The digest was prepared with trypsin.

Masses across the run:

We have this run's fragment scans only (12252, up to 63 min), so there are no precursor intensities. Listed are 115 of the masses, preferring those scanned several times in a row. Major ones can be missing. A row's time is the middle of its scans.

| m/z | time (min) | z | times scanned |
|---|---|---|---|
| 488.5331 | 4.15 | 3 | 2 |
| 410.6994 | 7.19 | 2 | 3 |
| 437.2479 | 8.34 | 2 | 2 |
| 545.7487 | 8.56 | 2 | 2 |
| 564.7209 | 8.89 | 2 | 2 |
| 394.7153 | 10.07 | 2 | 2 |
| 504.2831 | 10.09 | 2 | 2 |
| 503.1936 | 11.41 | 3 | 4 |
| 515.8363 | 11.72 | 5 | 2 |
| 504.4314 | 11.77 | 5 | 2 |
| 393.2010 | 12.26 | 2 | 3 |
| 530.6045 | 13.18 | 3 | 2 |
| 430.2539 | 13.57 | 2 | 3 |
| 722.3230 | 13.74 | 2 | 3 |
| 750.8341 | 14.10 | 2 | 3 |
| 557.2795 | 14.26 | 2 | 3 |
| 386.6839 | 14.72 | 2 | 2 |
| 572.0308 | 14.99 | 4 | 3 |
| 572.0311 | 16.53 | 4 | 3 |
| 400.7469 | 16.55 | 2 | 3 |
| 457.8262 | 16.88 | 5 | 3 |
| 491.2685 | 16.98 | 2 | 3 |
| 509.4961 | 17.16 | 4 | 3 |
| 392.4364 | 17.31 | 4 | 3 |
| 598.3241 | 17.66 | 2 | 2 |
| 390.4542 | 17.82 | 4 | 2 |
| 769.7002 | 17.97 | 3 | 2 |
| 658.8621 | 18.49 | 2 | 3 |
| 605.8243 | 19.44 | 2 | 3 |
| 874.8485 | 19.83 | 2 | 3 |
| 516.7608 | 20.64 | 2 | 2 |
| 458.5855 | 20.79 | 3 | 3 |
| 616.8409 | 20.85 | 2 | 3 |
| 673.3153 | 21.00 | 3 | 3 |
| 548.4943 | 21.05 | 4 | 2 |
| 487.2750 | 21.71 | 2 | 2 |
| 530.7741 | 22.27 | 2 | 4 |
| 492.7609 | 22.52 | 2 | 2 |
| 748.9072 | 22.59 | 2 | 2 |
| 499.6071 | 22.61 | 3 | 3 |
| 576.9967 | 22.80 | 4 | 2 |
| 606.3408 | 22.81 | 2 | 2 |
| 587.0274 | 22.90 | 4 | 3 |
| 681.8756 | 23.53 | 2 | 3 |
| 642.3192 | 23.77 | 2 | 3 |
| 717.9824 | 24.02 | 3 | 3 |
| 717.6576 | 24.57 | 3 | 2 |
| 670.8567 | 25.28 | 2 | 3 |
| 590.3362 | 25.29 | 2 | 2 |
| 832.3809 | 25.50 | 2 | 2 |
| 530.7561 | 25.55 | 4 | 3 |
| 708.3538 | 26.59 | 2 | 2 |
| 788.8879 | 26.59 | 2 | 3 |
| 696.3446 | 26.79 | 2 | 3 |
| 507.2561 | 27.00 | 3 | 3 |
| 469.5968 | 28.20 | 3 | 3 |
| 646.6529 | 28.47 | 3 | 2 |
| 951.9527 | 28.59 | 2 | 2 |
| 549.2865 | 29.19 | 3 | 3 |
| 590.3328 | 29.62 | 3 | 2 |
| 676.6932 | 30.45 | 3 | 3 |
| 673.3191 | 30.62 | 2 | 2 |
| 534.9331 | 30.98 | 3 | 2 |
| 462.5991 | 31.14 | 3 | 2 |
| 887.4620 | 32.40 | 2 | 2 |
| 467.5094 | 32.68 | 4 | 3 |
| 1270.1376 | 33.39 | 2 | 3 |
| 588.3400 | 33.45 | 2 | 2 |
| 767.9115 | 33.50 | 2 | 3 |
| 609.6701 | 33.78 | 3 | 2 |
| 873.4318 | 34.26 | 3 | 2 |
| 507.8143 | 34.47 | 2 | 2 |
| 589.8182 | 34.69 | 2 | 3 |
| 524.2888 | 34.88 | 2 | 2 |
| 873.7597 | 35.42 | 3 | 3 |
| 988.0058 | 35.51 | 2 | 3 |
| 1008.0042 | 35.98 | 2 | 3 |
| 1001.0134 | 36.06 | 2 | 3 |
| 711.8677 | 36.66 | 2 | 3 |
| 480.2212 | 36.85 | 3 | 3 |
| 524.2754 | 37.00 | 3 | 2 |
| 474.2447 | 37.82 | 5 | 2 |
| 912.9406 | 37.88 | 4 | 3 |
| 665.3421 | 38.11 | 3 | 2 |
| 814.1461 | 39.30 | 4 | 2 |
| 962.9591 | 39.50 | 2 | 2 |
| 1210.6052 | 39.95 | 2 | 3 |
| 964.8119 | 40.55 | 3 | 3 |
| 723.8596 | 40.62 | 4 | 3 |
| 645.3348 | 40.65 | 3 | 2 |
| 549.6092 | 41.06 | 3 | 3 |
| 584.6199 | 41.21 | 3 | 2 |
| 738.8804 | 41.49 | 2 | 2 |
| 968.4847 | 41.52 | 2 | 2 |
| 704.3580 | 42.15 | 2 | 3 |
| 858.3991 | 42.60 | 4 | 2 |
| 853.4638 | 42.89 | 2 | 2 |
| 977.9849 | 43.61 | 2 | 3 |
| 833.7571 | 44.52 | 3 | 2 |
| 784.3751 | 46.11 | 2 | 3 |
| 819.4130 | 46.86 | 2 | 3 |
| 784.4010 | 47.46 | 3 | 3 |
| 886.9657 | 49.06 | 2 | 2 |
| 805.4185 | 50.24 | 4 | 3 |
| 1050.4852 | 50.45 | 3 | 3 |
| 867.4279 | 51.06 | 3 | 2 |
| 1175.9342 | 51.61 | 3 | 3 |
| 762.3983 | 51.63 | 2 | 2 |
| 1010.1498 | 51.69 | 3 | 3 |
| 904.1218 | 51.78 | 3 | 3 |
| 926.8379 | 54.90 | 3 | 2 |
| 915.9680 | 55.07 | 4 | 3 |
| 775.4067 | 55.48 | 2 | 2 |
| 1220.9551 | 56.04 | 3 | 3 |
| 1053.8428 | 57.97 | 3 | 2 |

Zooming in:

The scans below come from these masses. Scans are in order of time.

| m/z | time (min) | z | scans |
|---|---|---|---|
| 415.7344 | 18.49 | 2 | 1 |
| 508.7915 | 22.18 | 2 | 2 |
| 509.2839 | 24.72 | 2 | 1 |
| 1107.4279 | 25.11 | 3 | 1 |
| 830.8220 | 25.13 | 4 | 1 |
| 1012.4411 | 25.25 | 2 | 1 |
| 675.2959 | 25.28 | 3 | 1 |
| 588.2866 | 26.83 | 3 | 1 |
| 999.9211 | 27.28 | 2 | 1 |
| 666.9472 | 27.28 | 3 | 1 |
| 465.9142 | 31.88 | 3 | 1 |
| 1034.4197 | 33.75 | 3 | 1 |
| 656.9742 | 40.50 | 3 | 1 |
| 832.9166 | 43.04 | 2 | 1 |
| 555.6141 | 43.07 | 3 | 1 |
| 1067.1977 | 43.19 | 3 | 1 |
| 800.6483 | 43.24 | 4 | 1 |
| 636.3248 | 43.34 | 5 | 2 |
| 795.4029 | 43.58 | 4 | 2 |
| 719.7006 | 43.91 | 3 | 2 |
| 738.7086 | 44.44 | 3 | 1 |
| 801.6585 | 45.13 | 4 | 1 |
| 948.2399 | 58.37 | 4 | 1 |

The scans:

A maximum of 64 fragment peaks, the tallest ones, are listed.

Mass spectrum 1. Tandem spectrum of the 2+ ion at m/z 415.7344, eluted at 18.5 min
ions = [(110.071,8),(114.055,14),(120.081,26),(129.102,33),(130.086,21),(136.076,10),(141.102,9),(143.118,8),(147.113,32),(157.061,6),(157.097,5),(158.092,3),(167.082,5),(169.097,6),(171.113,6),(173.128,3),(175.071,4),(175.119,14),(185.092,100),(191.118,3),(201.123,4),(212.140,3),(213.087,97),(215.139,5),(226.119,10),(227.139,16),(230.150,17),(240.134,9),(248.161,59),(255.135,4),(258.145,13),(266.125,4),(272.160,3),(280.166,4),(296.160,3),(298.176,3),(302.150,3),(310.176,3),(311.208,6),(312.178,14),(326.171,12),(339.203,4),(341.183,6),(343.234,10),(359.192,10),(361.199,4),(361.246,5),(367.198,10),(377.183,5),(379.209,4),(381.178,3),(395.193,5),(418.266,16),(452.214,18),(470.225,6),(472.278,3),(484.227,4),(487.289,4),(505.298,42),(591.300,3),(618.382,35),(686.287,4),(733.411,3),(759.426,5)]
Fragment assignments: {"y1-H2O": 129.102, "y1-NH3": 130.086, "internal-GI-CO": 143.118, "y1": 147.113, "internal-GI": 171.113, "a2": 185.092, "y4-NH3++": 201.123, "b2": 213.087, "internal-IT": 215.139, "y2-H2O": 230.150, "internal-LSG-H2O": 240.134, "y2": 248.161, "internal-LSG": 258.145, "internal-GIT": 272.160, "a3": 298.176, "b3": 326.171, "y3-H2O": 343.234, "internal-SGIT": 359.192, "y3": 361.246, "b4-H2O": 395.193, "y4": 418.266, "b5-H2O": 452.214, "b5": 470.225, "y5-H2O": 487.289, "y5": 505.298, "y6": 618.382, "y7": 733.411}
Rank 1: [Delta:H(2)C(2)]-ADLSGITK
Conf.: 0.90
Close rivals: none

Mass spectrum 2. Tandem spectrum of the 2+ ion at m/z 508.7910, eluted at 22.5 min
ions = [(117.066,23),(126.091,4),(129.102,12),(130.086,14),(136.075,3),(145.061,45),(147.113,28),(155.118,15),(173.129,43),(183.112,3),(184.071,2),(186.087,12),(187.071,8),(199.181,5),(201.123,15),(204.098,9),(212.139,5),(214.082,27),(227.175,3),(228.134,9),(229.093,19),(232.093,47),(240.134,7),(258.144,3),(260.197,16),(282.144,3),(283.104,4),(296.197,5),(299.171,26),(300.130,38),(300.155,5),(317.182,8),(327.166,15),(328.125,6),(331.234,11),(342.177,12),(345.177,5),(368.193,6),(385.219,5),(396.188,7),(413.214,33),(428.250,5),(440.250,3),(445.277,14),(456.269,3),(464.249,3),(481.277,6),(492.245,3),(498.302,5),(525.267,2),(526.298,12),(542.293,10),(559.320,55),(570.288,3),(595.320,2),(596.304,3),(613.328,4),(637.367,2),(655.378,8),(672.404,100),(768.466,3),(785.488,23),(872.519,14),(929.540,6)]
Fragment assignments: {"a2": 117.066, "y1-H2O": 129.102, "y1-NH3": 130.086, "b2": 145.061, "y1": 147.113, "internal-SL-CO": 173.129, "internal-SL-H2O": 183.112, "internal-NA": 186.087, "internal-LL-CO": 199.181, "internal-SL": 201.123, "a3": 204.098, "b3-H2O": 214.082, "internal-LL": 227.175, "internal-LN": 228.134, "internal-NN": 229.093, "b3": 232.093, "internal-GSL-H2O": 240.134, "internal-GSL": 258.144, "y2": 260.197, "internal-NAI": 299.171, "internal-NNA": 300.130, "a4": 317.182, "b4-H2O": 327.166, "y3": 331.234, "internal-LNN": 342.177, "b4": 345.177, "internal-LNNA": 413.214, "y4-NH3": 428.250, "b5-H2O": 440.250, "y4": 445.277, "y9-H2O++": 456.269, "y5-NH3": 542.293, "y5": 559.320, "y6-NH3": 655.378, "y6": 672.404, "y7-NH3": 768.466, "y7": 785.488, "y8": 872.519, "y9": 929.540}
Rank 1: SGSLLNNAIK
Conf.: 0.99
Close rivals: none

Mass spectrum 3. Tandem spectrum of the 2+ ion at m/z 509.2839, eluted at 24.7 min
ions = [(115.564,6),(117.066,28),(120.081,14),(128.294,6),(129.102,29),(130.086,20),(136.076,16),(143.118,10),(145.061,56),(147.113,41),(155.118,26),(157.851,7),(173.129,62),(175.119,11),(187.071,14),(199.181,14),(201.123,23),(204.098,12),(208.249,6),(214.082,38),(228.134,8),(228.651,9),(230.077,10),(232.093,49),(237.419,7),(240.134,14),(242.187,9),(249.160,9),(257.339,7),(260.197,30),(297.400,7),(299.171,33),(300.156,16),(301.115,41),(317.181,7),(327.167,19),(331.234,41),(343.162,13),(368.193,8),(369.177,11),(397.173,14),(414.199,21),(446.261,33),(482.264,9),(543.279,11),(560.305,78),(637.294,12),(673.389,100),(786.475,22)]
Compared with scan 2, the neutral mass is about 0.99 Da heavier. Shared peaks include that scan's b2, b3, y1, y2 and y3. Shifted by that mass: scan 2's y4 to 446.261, y5 to 560.305, y6 to 673.389, y7 to 786.475.
Fragment assignments: {"a2": 117.066, "y1-H2O": 129.102, "y1-NH3": 130.086, "b2": 145.061, "y1": 147.113, "internal-SL-CO": 173.129, "internal-N[Deamidated]A": 187.071, "internal-SL": 201.123, "a3": 204.098, "b3-H2O": 214.082, "internal-LN": 228.134, "internal-NN[Deamidated]": 230.077, "b3": 232.093, "y2-H2O": 242.187, "y2": 260.197, "internal-N[Deamidated]AI": 300.156, "internal-NN[Deamidated]A": 301.115, "b4-H2O": 327.167, "y3": 331.234, "internal-LNN[Deamidated]": 343.162, "internal-LNN[Deamidated]A": 414.199, "y4": 446.261, "y5-NH3": 543.279, "y5": 560.305, "y6": 673.389, "y7": 786.475}
Rank 1: SGSLLNN[Deamidated]AIK
Conf.: 0.98
Close rivals: none

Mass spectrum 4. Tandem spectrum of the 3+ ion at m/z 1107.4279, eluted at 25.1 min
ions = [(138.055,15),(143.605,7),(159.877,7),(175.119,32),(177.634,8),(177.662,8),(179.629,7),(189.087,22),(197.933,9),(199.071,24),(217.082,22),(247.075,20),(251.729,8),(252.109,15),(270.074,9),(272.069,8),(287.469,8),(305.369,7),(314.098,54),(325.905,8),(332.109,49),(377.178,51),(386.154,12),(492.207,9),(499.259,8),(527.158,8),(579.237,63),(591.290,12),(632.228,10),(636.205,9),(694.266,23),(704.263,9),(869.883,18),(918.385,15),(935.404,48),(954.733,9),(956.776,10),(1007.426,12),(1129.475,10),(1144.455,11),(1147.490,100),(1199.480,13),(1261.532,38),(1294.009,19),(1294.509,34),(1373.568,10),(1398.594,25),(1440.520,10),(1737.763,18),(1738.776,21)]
Fragment assignments: {"y1": 175.119, "a2": 189.087, "b2-H2O": 199.071, "b2": 217.082, "internal-DM": 247.075, "internal-HN": 252.109, "b3-H2O": 314.098, "b3": 332.109, "y3": 377.178, "y4": 492.207, "y5": 579.237, "internal-PLEHN": 591.290, "y6": 694.266, "y8-NH3": 918.385, "y8": 935.404, "y10-H2O": 1129.475, "y10": 1147.490, "y20-NH3++": 1199.480, "y11": 1261.532, "y22++": 1294.009, "y22++ isotope": 1294.509, "y12": 1398.594, "y15": 1737.763, "y15 isotope": 1738.776}
Rank 1: DTDMDGVGDQC[Carbamidomethyl]DNC[Carbamidomethyl]PLEHNPDQLDSDSDR
Conf.: 0.90
Close rivals: none

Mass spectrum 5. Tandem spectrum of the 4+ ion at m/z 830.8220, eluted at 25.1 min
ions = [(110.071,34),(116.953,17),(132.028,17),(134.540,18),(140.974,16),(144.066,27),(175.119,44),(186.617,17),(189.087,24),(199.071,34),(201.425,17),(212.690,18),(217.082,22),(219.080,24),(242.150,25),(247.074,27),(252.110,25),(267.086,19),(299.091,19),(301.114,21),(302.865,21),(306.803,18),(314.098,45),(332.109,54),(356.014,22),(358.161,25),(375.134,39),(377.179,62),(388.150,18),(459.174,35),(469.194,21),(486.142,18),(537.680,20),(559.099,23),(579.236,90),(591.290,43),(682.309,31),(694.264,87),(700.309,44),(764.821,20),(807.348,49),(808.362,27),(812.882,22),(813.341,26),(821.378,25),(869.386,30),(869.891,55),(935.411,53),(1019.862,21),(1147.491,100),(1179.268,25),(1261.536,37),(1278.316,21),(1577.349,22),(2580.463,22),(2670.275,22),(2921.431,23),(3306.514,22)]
The same neutral mass as scan 4, at another charge and at about the same time. Shared peaks include that scan's b3, y1, y3, y5, y6, y8, y10 and y11.
Fragment assignments: {"imm. H": 110.071, "y1": 175.119, "a2": 189.087, "b2-H2O": 199.071, "b2": 217.082, "internal-DM-CO": 219.080, "internal-QL": 242.150, "internal-DM": 247.074, "internal-HN": 252.110, "internal-GDQ": 301.114, "b3-H2O": 314.098, "b3": 332.109, "y3": 377.179, "y5": 579.236, "internal-PLEHN": 591.290, "y6": 694.264, "y7": 807.348, "y15++": 869.386, "y15++ isotope": 869.891, "y8": 935.411, "y10": 1147.491, "y11": 1261.536}
Rank 1: DTDMDGVGDQC[Carbamidomethyl]DNC[Carbamidomethyl]PLEHNPDQLDSDSDR
Conf.: 0.90
Close rivals: none

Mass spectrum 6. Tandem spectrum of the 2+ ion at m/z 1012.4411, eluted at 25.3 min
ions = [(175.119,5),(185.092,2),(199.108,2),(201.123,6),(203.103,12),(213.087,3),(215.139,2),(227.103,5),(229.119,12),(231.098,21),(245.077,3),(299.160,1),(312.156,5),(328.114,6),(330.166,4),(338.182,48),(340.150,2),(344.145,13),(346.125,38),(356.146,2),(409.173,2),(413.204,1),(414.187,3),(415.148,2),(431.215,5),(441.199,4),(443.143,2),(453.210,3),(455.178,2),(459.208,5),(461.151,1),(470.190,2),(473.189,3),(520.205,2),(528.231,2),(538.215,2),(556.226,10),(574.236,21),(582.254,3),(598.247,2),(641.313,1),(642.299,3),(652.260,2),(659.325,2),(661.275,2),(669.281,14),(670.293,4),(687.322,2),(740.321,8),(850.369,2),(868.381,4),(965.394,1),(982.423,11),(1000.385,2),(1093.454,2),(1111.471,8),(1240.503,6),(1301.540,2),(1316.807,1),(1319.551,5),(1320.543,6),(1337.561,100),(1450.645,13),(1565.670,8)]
Fragment assignments: {"y1": 175.119, "internal-PE-CO": 199.108, "internal-DL-CO": 201.123, "a2": 203.103, "b2-H2O": 213.087, "internal-PE": 227.103, "internal-DL": 229.119, "b2": 231.098, "internal-ED": 245.077, "b3-H2O": 328.114, "y2": 338.182, "internal-DLD": 344.145, "b3": 346.125, "internal-PEE": 356.146, "a4": 431.215, "b4-H2O": 441.199, "y3": 453.210, "b4": 459.208, "internal-PEEN": 470.190, "internal-EDLD": 473.189, "b5": 574.236, "y4": 582.254, "internal-PEENQ": 598.247, "y5-NH3": 652.260, "a6": 659.325, "y5": 669.281, "b6": 687.322, "y6": 740.321, "y7-H2O": 850.369, "y7": 868.381, "y8-NH3": 965.394, "y8": 982.423, "y9-H2O": 1093.454, "y9": 1111.471, "y10": 1240.503, "y11-H2O": 1319.551, "y11-NH3": 1320.543, "y11": 1337.561, "y12": 1450.645, "y13": 1565.670}
Rank 1: TEDLDLPEENQASEDYR
Conf.: 0.99
Close rivals: none

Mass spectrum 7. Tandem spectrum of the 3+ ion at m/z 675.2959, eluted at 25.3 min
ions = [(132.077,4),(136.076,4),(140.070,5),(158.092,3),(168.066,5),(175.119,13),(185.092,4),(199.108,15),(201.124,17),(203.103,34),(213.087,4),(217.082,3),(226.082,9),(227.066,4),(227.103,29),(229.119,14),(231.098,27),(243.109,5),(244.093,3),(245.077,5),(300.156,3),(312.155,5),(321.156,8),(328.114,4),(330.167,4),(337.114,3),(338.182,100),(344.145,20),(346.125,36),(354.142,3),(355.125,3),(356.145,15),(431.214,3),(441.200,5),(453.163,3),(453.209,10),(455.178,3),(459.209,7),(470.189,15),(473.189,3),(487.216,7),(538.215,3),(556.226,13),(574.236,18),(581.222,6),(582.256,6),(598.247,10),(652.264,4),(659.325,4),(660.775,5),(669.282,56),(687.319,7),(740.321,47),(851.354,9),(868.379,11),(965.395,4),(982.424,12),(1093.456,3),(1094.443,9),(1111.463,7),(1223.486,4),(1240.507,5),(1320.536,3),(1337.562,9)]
Same neutral mass as scan 6, at another charge and at about the same time. Recurring here: scan 6's y4, y5, y6, y7, y8, y9, y10 and y11.
Fragment assignments: {"imm. Y": 136.076, "y1-NH3": 158.092, "y1": 175.119, "internal-PE-CO": 199.108, "internal-DL-CO": 201.124, "a2": 203.103, "b2-H2O": 213.087, "internal-SE": 217.082, "internal-EN-H2O": 226.082, "internal-ED-H2O": 227.066, "internal-PE": 227.103, "internal-DL": 229.119, "b2": 231.098, "internal-NQ": 243.109, "internal-EN": 244.093, "internal-ED": 245.077, "y2-NH3": 321.156, "b3-H2O": 328.114, "y2": 338.182, "internal-DLD": 344.145, "b3": 346.125, "internal-PEE": 356.145, "a4": 431.214, "b4-H2O": 441.200, "y3": 453.209, "b4": 459.209, "internal-PEEN": 470.189, "internal-EDLD": 473.189, "b5": 574.236, "y4": 582.256, "internal-PEENQ": 598.247, "a6": 659.325, "y11-NH3++": 660.775, "y5": 669.282, "b6": 687.319, "y6": 740.321, "y7-NH3": 851.354, "y7": 868.379, "y8-NH3": 965.395, "y8": 982.424, "y9-H2O": 1093.456, "y9-NH3": 1094.443, "y9": 1111.463, "y10-NH3": 1223.486, "y10": 1240.507, "y11-NH3": 1320.536, "y11": 1337.562}
Rank 1: TEDLDLPEENQASEDYR
Conf.: 0.99
Close rivals: none

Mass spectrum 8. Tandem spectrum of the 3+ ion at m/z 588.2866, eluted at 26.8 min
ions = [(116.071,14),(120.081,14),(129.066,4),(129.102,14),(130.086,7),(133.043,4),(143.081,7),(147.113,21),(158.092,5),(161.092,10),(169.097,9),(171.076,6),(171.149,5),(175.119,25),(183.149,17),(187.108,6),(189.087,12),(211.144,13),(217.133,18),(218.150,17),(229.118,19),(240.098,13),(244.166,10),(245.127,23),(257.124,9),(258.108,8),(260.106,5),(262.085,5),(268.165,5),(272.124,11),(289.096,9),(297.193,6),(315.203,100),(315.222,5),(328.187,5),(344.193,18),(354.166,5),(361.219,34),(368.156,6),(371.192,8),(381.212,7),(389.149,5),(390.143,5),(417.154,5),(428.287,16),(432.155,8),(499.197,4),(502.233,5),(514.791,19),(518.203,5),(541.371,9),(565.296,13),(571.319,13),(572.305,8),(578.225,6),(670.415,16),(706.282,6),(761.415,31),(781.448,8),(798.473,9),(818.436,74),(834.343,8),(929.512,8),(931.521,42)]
Fragment assignments: {"y1-H2O": 129.102, "y1-NH3": 130.086, "imm. C(cam)": 133.043, "y1": 147.113, "a2": 161.092, "b2-H2O": 171.076, "b2": 189.087, "y2": 218.150, "b3-H2O": 272.124, "y3-H2O": 297.193, "y3": 315.203, "internal-QEL": 371.192, "internal-MQE": 389.149, "internal-TC[Carbamidomethyl]Q": 390.143, "internal-C[Carbamidomethyl]QQ": 417.154, "y4": 428.287, "b4-H2O": 432.155, "internal-MQEL": 502.233, "internal-TC[Carbamidomethyl]QQ": 518.203, "y5": 541.371, "b5": 578.225, "y6": 670.415, "b6": 706.282, "y7-NH3": 781.448, "y7": 798.473, "b7": 834.343, "y8": 929.512}
Rank 1: STTC[Carbamidomethyl]QQQMQELLPAK
Conf.: 0.99
Close rivals: none
Another precursor seems to contribute: FPLGPVTSTTR (2+, m/z 588.32): y1 175.119, b2 245.127, y5 565.296, y7 761.415, y8 818.436, y9 931.521

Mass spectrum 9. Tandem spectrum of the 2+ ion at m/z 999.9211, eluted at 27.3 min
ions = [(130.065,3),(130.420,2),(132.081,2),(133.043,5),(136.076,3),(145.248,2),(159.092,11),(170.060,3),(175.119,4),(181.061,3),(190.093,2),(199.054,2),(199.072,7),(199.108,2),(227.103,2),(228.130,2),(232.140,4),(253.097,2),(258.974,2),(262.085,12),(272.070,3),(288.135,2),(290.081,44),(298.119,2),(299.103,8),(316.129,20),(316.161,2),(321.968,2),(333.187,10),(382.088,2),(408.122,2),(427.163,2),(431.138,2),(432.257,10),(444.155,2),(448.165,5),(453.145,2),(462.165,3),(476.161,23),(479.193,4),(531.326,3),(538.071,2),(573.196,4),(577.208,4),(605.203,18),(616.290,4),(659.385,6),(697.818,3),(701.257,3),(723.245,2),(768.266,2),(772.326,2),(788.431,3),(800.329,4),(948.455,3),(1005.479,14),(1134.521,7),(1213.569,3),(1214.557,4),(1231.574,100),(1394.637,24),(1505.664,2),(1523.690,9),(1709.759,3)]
Fragment assignments: {"a1": 133.043, "imm. Y": 136.076, "imm. W": 159.092, "y1": 175.119, "internal-PE-CO": 199.108, "internal-PE": 227.103, "y2": 232.140, "a2": 262.085, "b2-H2O": 272.070, "internal-EW-CO": 288.135, "b2": 290.081, "internal-EW-H2O": 298.119, "internal-EW": 316.129, "y3-NH3": 316.161, "y3": 333.187, "y4": 432.257, "internal-PEGC[Carbamidomethyl]": 444.155, "a3": 448.165, "b3": 476.161, "internal-WEY": 479.193, "y5": 531.326, "internal-PEGC[Carbamidomethyl]E": 573.196, "a4": 577.208, "b4": 605.203, "y11++": 616.290, "y6": 659.385, "y12++": 697.818, "internal-PEGC[Carbamidomethyl]EQ": 701.257, "b5": 768.266, "y7": 788.431, "y8": 948.455, "y9": 1005.479, "y10": 1134.521, "y11-H2O": 1213.569, "y11-NH3": 1214.557, "y11": 1231.574, "y12": 1394.637, "y13-H2O": 1505.664, "y13": 1523.690, "y14": 1709.759}
Rank 1: C[Carbamidomethyl]EWEYPEGC[Carbamidomethyl]EQVVTGR
Conf.: 0.99
Close rivals: none

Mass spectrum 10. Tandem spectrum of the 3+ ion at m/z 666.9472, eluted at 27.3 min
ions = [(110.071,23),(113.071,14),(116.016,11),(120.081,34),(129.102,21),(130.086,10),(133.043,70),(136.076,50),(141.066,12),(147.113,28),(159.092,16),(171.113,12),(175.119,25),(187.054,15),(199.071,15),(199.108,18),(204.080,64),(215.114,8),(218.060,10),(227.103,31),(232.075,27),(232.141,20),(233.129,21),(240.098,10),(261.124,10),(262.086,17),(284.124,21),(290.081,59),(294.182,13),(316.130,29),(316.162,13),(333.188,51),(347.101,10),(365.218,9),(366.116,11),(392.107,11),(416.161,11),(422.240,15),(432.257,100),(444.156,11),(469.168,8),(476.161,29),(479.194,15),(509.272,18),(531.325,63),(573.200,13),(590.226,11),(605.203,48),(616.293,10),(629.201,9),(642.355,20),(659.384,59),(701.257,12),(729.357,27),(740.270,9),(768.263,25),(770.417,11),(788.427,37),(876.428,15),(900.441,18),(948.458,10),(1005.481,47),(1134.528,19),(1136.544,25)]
Same neutral mass as scan 9, in a different charge state and at about the same time. Shared peaks include that scan's y4, y5, y6, y7, y8, y9, y10 and y11++.
Fragment assignments: {"a1": 133.043, "imm. Y": 136.076, "imm. W": 159.092, "y1": 175.119, "internal-PE-CO": 199.108, "y2-NH3": 215.114, "internal-GC[Carbamidomethyl]": 218.060, "internal-PE": 227.103, "y2": 232.141, "internal-YP-CO": 233.129, "internal-YP": 261.124, "a2": 262.086, "internal-PEG": 284.124, "b2": 290.081, "internal-EW": 316.130, "y3-NH3": 316.162, "y3": 333.188, "internal-EGC[Carbamidomethyl]": 347.101, "y4": 432.257, "internal-PEGC[Carbamidomethyl]": 444.156, "b3": 476.161, "internal-WEY": 479.194, "y5": 531.325, "internal-PEGC[Carbamidomethyl]E": 573.200, "b4": 605.203, "y11++": 616.293, "y6-NH3": 642.355, "y6": 659.384, "internal-PEGC[Carbamidomethyl]EQ": 701.257, "a5": 740.270, "b5": 768.263, "y7-H2O": 770.417, "y7": 788.427, "y8": 948.458, "y9": 1005.481, "y10": 1134.528}
Rank 1: C[Carbamidomethyl]EWEYPEGC[Carbamidomethyl]EQVVTGR
Conf.: 0.99
Close rivals: none

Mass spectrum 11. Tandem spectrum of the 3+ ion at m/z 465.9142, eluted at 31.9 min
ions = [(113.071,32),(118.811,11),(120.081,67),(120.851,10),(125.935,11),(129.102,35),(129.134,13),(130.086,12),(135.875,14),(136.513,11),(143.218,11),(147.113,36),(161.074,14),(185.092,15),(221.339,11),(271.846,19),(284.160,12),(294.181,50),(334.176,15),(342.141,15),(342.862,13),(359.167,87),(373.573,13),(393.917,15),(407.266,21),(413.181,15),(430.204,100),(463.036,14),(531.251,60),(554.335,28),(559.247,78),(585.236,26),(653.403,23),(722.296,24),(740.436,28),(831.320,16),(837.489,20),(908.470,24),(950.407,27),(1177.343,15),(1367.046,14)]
Fragment assignments: {"imm. F": 120.081, "y1-H2O": 129.102, "y1-NH3": 130.086, "y1": 147.113, "internal-PS": 185.092, "internal-PSV": 284.160, "y2": 294.181, "internal-SVF": 334.176, "b3-NH3": 342.141, "b3": 359.167, "y3": 407.266, "b4-NH3": 413.181, "b4": 430.204, "a5": 531.251, "y4": 554.335, "b5": 559.247, "y5": 653.403, "y6": 740.436, "y7": 837.489}
Rank 1: RSDAEPSVFLFK
Conf.: 0.99
Close rivals: none

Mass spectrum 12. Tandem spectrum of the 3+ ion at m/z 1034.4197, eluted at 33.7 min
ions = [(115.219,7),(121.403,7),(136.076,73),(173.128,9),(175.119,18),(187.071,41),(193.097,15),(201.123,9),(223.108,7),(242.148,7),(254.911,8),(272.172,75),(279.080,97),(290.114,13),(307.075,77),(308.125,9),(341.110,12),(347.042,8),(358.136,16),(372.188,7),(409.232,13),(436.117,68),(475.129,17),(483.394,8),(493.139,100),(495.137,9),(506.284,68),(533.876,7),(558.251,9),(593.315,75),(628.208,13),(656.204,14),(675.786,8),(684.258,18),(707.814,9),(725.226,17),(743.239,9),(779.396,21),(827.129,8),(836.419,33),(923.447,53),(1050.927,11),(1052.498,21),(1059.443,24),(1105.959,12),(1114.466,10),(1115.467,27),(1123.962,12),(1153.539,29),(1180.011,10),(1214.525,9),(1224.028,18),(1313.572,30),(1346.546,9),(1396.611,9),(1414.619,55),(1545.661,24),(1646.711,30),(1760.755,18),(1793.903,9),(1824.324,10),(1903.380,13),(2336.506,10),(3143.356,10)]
Fragment assignments: nothing assigned
Rank 1: no peptide assigned

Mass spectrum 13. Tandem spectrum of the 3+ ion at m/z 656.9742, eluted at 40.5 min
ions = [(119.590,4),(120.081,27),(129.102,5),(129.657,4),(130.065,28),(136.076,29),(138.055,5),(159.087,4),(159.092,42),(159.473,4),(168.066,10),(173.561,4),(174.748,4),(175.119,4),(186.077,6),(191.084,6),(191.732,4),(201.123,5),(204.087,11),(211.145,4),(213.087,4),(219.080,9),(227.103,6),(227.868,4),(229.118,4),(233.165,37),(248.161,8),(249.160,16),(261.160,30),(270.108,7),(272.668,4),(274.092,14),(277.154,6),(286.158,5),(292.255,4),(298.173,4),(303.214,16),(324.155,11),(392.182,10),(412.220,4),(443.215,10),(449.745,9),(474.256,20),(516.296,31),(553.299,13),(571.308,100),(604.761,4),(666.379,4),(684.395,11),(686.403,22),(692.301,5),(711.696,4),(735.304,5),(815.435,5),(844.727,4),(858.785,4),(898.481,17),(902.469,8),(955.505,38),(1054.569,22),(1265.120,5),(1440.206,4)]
Fragment assignments: {"y1-H2O": 129.102, "imm. Y": 136.076, "imm. W": 159.092, "y4-NH3++": 229.118, "y2": 248.161, "a2": 249.160, "b2": 277.154, "y5++": 286.158, "internal-PPE": 324.155, "b3": 392.182, "y4": 474.256, "y5-H2O": 553.299, "y5": 571.308, "y6-H2O": 666.379, "y6": 684.395, "b6-H2O": 735.304, "y7": 815.435, "y8": 902.469}
Rank 1: YLDMTEQWSMLPPETK
Conf.: 0.99
Close rivals: none

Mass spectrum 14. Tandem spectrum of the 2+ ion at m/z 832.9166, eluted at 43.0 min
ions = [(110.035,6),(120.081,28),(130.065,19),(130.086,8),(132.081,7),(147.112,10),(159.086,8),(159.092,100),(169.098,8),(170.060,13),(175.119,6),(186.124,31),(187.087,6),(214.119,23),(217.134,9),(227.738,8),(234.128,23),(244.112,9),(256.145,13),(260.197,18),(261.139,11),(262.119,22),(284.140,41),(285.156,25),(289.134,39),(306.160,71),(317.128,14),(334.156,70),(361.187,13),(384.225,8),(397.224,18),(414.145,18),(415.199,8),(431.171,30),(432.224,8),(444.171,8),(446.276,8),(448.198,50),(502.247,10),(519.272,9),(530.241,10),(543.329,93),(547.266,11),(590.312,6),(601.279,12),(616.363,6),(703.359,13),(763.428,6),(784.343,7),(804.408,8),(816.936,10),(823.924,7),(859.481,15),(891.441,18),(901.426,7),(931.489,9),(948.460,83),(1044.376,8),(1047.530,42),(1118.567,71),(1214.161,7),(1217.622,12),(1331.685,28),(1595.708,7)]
Fragment assignments: {"imm. F": 120.081, "y1-NH3": 130.086, "y1": 147.112, "imm. W": 159.092, "internal-NV-CO": 186.124, "internal-NV": 214.119, "internal-PW-CO": 256.145, "y2": 260.197, "internal-FN": 262.119, "internal-PW": 284.140, "internal-NVA": 285.156, "a2": 306.160, "b2": 334.156, "internal-FNV": 361.187, "internal-NVAV": 384.225, "internal-PWL": 397.224, "b3-NH3": 431.171, "internal-FNVA": 432.224, "internal-C[Carbamidomethyl]PW": 444.171, "y3": 446.276, "b3": 448.198, "a4": 519.272, "b4-NH3": 530.241, "y4": 543.329, "b4": 547.266, "b5-NH3": 601.279, "y5": 703.359, "y6": 804.408, "y7": 891.441, "y8": 948.460, "y9": 1047.530, "y10": 1118.567, "y12": 1331.685}
Rank 1: WFNVAVGSTC[Carbamidomethyl]PWLK
Conf.: 0.99
Close rivals: none

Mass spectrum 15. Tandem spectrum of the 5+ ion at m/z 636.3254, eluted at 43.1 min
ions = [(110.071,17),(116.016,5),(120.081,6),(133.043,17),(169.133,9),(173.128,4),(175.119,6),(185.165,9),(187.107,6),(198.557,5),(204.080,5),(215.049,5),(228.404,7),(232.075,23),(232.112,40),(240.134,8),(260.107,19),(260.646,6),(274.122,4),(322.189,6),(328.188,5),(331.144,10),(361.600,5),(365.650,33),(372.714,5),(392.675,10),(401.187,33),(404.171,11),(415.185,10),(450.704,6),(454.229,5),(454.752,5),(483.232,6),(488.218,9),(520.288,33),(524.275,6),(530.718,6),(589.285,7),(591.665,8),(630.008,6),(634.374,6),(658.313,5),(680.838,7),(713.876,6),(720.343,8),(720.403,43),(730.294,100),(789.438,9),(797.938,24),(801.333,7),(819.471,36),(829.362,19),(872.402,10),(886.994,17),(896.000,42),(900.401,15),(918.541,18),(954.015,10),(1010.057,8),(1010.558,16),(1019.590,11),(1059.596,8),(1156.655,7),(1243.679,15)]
Fragment assignments: {"imm. H": 110.071, "imm. F": 120.081, "imm. C(cam)": 133.043, "y1": 175.119, "internal-VS": 187.107, "internal-AC[Carbamidomethyl]-CO": 204.080, "internal-AC[Carbamidomethyl]": 232.075, "internal-C[Carbamidomethyl]V-CO": 232.112, "internal-C[Carbamidomethyl]V": 260.107, "y4++": 260.646, "y2": 322.189, "internal-VLD": 328.188, "internal-VAC[Carbamidomethyl]": 331.144, "b6++": 365.650, "b3": 404.171, "b7++": 415.185, "b8++": 450.704, "internal-RPND": 483.232, "internal-C[Carbamidomethyl]VLD": 488.218, "y4": 520.288, "b9++": 530.718, "b19+++": 720.343, "y6": 720.403, "b6": 730.294, "y14++": 797.938, "y7": 819.471, "b7": 829.362, "a8": 872.402, "y16-H2O++": 886.994, "y16++": 896.000, "b8": 900.401, "y8": 918.541, "y18++": 1010.057, "y18++ isotope": 1010.558, "y9": 1019.590, "y19++": 1059.596, "y10": 1156.655, "y11": 1243.679}
Rank 1: SC[Carbamidomethyl]RPNDVAC[Carbamidomethyl]VLDPVHTISHTVVSLPTFR
Conf.: 0.99
Close rivals: none

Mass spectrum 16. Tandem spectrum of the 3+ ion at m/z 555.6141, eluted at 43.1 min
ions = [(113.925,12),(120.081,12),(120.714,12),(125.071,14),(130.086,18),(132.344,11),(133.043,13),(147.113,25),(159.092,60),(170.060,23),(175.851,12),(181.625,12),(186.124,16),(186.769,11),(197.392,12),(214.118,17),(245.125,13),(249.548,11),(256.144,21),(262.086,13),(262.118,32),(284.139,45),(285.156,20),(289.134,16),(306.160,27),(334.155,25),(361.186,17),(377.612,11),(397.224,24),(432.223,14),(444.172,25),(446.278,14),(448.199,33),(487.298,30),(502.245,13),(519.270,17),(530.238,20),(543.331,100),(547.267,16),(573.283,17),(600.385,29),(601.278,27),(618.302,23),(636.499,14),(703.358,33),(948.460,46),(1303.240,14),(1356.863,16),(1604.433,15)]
The same neutral mass as scan 14, at another charge and at about the same time. Shared peaks include that scan's b2, b3, b4, y1, y3, y4, y5 and y8.
Fragment assignments: {"imm. F": 120.081, "y1-NH3": 130.086, "imm. C(cam)": 133.043, "y1": 147.113, "imm. W": 159.092, "internal-NV-CO": 186.124, "internal-NV": 214.118, "internal-PW-CO": 256.144, "internal-TC[Carbamidomethyl]": 262.086, "internal-FN": 262.118, "internal-PW": 284.139, "internal-NVA": 285.156, "a2": 306.160, "b2": 334.155, "internal-FNV": 361.186, "internal-PWL": 397.224, "internal-FNVA": 432.223, "internal-C[Carbamidomethyl]PW": 444.172, "y3": 446.278, "b3": 448.199, "a4": 519.270, "b4-NH3": 530.238, "y4": 543.331, "b4": 547.267, "b5-NH3": 601.278, "b5": 618.302, "y5": 703.358, "y8": 948.460}
Rank 1: WFNVAVGSTC[Carbamidomethyl]PWLK
Conf.: 0.99
Close rivals: none

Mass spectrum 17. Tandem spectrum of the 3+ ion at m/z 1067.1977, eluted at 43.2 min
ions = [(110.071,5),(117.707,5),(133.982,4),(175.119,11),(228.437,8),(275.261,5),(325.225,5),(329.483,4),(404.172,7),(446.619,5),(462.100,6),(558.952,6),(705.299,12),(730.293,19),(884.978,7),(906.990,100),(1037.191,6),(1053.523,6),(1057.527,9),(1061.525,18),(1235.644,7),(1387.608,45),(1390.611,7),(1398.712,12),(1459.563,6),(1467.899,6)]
Fragment assignments: {"imm. H": 110.071, "y1": 175.119, "b3": 404.172, "b12++": 705.299, "b6": 730.293, "precursor-NH3+++": 1061.525, "y22++": 1235.644, "y25++": 1398.712}
Rank 1: SC[Carbamidomethyl]RPNDVAC[Carbamidomethyl]VLDPVHTISHTVVSLPTFR plus a sodium ion in place of a proton (+21.982 Da), site not determined
Conf.: 0.40
Close rivals: none

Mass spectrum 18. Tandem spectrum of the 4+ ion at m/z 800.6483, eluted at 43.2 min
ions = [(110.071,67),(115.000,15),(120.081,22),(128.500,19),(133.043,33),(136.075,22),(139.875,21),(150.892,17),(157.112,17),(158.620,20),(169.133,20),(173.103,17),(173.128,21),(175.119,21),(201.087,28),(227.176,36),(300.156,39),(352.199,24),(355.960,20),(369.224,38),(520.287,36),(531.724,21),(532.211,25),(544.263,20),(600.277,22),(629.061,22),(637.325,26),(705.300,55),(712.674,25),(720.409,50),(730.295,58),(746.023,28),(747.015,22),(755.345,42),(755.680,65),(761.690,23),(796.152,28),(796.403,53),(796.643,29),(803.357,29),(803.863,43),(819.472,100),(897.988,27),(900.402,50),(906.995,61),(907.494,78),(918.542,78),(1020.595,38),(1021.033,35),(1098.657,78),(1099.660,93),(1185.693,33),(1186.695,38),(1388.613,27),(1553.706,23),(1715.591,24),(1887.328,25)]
Fragment assignments: {"imm. H": 110.071, "imm. F": 120.081, "imm. C(cam)": 133.043, "y1": 175.119, "internal-HTI": 352.199, "y4": 520.287, "b12++": 705.300, "y6": 720.409, "b6": 730.295, "precursor-H2O++++": 796.152, "precursor-NH3++++": 796.403, "b14++": 803.357, "b14++ isotope": 803.863, "y7": 819.472, "b8": 900.402, "y8": 918.542}
Rank 1: SC[Carbamidomethyl]RPNDVAC[Carbamidomethyl]VLDPVHTISHTVVSLPTFR with a sodium ion in place of a proton (+21.982 Da); the site is not settled
Conf.: 0.40
Close rivals: none

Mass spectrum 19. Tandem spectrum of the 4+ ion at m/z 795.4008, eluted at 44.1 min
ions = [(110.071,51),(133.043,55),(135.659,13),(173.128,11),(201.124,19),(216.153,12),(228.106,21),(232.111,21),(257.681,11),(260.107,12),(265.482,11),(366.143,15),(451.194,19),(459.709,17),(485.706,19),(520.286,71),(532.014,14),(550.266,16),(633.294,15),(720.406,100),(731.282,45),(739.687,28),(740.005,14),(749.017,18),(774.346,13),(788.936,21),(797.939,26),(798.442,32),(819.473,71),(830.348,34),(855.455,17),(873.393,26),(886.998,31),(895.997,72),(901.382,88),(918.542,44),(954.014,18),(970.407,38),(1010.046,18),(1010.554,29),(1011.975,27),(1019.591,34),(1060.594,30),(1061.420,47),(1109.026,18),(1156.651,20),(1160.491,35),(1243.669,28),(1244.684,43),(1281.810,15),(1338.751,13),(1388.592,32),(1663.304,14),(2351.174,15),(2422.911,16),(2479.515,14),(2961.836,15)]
Compared with scan 15, this peptide measures about 0.98 Da heavier. Shared peaks include that scan's y7, y8, y9, y10, y11, y14++, y16++ and y18++. Shifted by that mass, divided by the ion's charge: that scan's b6 to 731.282, b6++ to 366.143, b7 to 830.348, b8 to 901.382, b8++ to 451.194.
Fragment assignments: {"imm. H": 110.071, "imm. C(cam)": 133.043, "internal-IS-CO": 173.128, "internal-IS": 201.124, "internal-C[Carbamidomethyl]V-CO": 232.111, "internal-C[Carbamidomethyl]V": 260.107, "b6++": 366.143, "b8++": 451.194, "y4": 520.286, "y6": 720.406, "b6": 731.282, "y14-H2O++": 788.936, "y14++": 797.939, "y14++ isotope": 798.442, "y7": 819.473, "b7": 830.348, "a8": 873.393, "y16-H2O++": 886.998, "y16++": 895.997, "b8": 901.382, "y8": 918.542, "y18++": 1010.046, "y18++ isotope": 1010.554, "b18++": 1011.975, "y9": 1019.591, "b9": 1061.420, "y10": 1156.651, "b10": 1160.491, "y11": 1243.669, "y12-H2O": 1338.751, "b12": 1388.592}
Rank 1: SC[Carbamidomethyl]RPN[Deamidated]DVAC[Carbamidomethyl]VLDPVHTISHTVVSLPTFR
Conf.: 0.90
Close rivals: none

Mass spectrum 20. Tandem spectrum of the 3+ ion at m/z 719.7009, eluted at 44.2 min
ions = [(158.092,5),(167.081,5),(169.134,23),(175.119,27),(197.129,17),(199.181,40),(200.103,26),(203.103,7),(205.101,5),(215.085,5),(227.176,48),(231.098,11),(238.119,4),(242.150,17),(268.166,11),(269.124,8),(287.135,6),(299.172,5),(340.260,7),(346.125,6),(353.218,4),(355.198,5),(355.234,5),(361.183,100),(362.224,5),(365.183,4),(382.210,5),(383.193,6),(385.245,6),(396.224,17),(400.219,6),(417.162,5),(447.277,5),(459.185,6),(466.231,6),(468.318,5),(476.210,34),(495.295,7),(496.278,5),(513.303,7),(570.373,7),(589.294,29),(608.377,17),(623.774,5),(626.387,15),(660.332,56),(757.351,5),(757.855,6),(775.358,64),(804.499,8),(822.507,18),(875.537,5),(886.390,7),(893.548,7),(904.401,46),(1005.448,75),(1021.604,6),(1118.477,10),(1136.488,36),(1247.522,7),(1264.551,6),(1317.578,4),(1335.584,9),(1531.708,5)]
Fragment assignments: {"y1-NH3": 158.092, "internal-PV-CO": 169.134, "y1": 175.119, "internal-PV": 197.129, "a2": 199.181, "internal-AQ": 200.103, "internal-TE-CO": 203.103, "b2": 227.176, "internal-TE": 231.098, "internal-LQ": 242.150, "internal-PVA": 268.166, "y2-NH3": 287.135, "internal-LQG": 299.172, "b3": 340.260, "internal-TED": 346.125, "internal-GTPV": 355.198, "internal-LLQ": 355.234, "y3": 361.183, "internal-PVAQ": 396.224, "internal-LQGT": 400.219, "internal-TEDA": 417.162, "y4-NH3": 459.185, "b4": 468.318, "y4": 476.210, "y5": 589.294, "b6-H2O": 608.377, "y11-H2O++": 623.774, "b6": 626.387, "y6": 660.332, "y7-H2O": 757.351, "y7": 775.358, "b8-H2O": 804.499, "b8": 822.507, "b9-H2O": 875.537, "y8-H2O": 886.390, "b9": 893.548, "y8": 904.401, "y9": 1005.448, "b10": 1021.604, "y10-H2O": 1118.477, "y10": 1136.488, "y11-NH3": 1247.522, "y11": 1264.551, "y12-H2O": 1317.578, "y12": 1335.584, "y14": 1531.708}
Rank 1: ILLQGTPVAQMTEDAIDGER
Conf.: 0.99
Close rivals: none

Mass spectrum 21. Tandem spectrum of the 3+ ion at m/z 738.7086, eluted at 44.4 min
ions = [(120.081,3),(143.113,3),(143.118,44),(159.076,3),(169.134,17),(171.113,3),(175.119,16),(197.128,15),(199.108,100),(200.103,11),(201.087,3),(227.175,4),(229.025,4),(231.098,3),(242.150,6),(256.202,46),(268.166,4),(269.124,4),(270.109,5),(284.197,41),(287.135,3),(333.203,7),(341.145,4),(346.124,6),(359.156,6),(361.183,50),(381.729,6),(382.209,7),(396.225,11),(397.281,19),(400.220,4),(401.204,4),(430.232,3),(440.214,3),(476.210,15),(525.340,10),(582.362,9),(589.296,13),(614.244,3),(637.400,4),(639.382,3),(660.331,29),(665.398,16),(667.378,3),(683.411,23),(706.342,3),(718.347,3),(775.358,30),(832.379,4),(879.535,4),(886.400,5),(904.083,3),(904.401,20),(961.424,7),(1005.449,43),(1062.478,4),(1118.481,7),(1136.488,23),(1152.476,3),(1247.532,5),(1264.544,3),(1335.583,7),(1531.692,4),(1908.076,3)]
Compared with scan 20, the neutral mass is about 57.02 Da heavier. The peaks in common include scan 20's y5, y6, y7, y8, y9, y10, y11 and y12. Moved by the same mass: scan 20's b2 to 284.197, b3 to 397.281, b4 to 525.340, b6 to 683.411, b8 to 879.535.
Fragment assignments: {"a1": 143.118, "internal-GT": 159.076, "internal-PV-CO": 169.134, "b1": 171.113, "y1": 175.119, "internal-PV": 197.128, "internal-TP": 199.108, "internal-AQ": 200.103, "internal-LL": 227.175, "internal-TE": 231.098, "internal-LQ": 242.150, "a2": 256.202, "internal-PVA": 268.166, "b2": 284.197, "y2-NH3": 287.135, "internal-TED": 346.124, "y3": 361.183, "internal-PVAQ": 396.225, "b3": 397.281, "internal-LQGT": 400.220, "y4": 476.210, "b4": 525.340, "b5": 582.362, "y5": 589.296, "y6": 660.331, "b6-H2O": 665.398, "b6": 683.411, "y7": 775.358, "b8": 879.535, "y8": 904.401, "y9": 1005.449, "y10-H2O": 1118.481, "y10": 1136.488, "y11-NH3": 1247.532, "y11": 1264.544, "y12": 1335.583}
Rank 1: [Carbamidomethyl]-ILLQGTPVAQMTEDAIDGER
Conf.: 0.90
Close rivals: none

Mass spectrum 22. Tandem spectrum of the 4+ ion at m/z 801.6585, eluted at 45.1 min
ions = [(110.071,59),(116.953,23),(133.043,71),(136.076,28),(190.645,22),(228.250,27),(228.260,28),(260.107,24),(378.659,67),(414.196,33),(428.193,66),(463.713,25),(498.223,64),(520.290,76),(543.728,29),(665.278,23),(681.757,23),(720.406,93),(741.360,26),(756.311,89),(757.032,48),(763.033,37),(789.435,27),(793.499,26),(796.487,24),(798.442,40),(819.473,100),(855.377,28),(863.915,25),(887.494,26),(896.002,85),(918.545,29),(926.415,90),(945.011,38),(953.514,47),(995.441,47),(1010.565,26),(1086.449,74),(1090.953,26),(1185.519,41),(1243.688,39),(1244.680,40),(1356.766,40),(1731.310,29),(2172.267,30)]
Fragment assignments: nothing assigned
Rank 1: no reliable match

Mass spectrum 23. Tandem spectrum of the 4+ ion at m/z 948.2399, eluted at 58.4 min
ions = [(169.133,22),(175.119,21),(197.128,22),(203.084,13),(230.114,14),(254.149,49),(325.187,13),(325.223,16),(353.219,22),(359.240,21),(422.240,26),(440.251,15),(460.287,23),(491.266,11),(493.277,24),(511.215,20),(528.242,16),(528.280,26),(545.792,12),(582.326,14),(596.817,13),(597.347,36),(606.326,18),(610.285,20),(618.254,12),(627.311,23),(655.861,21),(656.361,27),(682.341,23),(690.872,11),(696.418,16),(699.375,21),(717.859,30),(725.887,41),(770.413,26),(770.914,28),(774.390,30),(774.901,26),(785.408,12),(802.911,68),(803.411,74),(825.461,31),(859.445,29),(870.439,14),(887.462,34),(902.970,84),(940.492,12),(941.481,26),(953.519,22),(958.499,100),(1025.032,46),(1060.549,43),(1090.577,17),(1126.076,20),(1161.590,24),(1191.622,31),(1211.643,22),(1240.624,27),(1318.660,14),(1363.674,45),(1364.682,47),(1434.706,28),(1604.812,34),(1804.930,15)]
Fragment assignments: {"internal-PV-CO": 169.133, "y1": 175.119, "internal-PV": 197.128, "internal-AM": 203.084, "internal-SAA": 230.114, "internal-PVG": 254.149, "internal-APVG": 325.187, "internal-PVGV": 353.219, "y3": 359.240, "internal-PVGVS": 440.251, "y4": 460.287, "b6-NH3": 511.215, "b6": 528.242, "y9++": 545.792, "y5": 597.347, "b7-NH3": 610.285, "b7": 627.311, "y12++": 682.341, "y6": 696.418, "y13++": 717.859, "y15++": 802.911, "y15++ isotope": 803.411, "y7": 825.461, "y16++": 859.445, "b9-NH3": 870.439, "b9": 887.462, "y17++": 902.970, "b10-H2O": 940.492, "b10-NH3": 941.481, "y8": 953.519, "b10": 958.499, "y19++": 1025.032, "y20++": 1060.549, "y9": 1090.577, "y21++": 1126.076, "y22++": 1161.590, "y10": 1191.622, "b13": 1211.643, "y24++": 1240.624, "y26++": 1318.660, "y12": 1363.674, "y12 isotope": 1364.682, "y13": 1434.706, "y15": 1604.812, "y17": 1804.930}
Rank 1: VGAADNVFLAPVGVSAAMAMLSLGLAGDTHQEVHTALR
Conf.: 0.99
Close rivals: none

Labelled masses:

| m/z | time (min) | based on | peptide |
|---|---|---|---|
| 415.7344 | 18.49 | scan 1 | [Delta:H(2)C(2)]-ADLSGITK |
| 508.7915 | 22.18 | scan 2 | SGSLLNNAIK |
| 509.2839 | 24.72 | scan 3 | SGSLLNN[Deamidated]AIK |
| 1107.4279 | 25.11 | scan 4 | DTDMDGVGDQC[Carbamidomethyl]DNC[Carbamidomethyl]PLEHNPDQLDSDSDR |
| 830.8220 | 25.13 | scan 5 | DTDMDGVGDQC[Carbamidomethyl]DNC[Carbamidomethyl]PLEHNPDQLDSDSDR |
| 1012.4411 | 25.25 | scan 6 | TEDLDLPEENQASEDYR |
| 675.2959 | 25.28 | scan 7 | TEDLDLPEENQASEDYR |
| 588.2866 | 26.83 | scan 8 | STTC[Carbamidomethyl]QQQMQELLPAK |
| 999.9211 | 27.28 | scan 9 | C[Carbamidomethyl]EWEYPEGC[Carbamidomethyl]EQVVTGR |
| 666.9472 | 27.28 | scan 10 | C[Carbamidomethyl]EWEYPEGC[Carbamidomethyl]EQVVTGR |
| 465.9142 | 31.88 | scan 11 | RSDAEPSVFLFK |
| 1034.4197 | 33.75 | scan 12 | unlabelled |
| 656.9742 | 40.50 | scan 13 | YLDMTEQWSMLPPETK |
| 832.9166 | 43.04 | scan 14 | WFNVAVGSTC[Carbamidomethyl]PWLK |
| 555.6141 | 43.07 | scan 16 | WFNVAVGSTC[Carbamidomethyl]PWLK |
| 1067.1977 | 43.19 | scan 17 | SC[Carbamidomethyl]RPNDVAC[Carbamidomethyl]VLDPVHTISHTVVSLPTFR with a sodium ion in place of a proton (+21.982 Da) (unlocalised) (only a guess) |
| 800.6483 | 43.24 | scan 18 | SC[Carbamidomethyl]RPNDVAC[Carbamidomethyl]VLDPVHTISHTVVSLPTFR with a sodium ion in place of a proton (+21.982 Da); the site is not settled (only a guess) |
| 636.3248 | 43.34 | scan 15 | SC[Carbamidomethyl]RPNDVAC[Carbamidomethyl]VLDPVHTISHTVVSLPTFR |
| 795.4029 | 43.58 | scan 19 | SC[Carbamidomethyl]RPN[Deamidated]DVAC[Carbamidomethyl]VLDPVHTISHTVVSLPTFR |
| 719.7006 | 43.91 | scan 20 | ILLQGTPVAQMTEDAIDGER |
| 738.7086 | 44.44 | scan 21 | [Carbamidomethyl]-ILLQGTPVAQMTEDAIDGER |
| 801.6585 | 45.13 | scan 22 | unlabelled |
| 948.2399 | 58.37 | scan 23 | VGAADNVFLAPVGVSAAMAMLSLGLAGDTHQEVHTALR |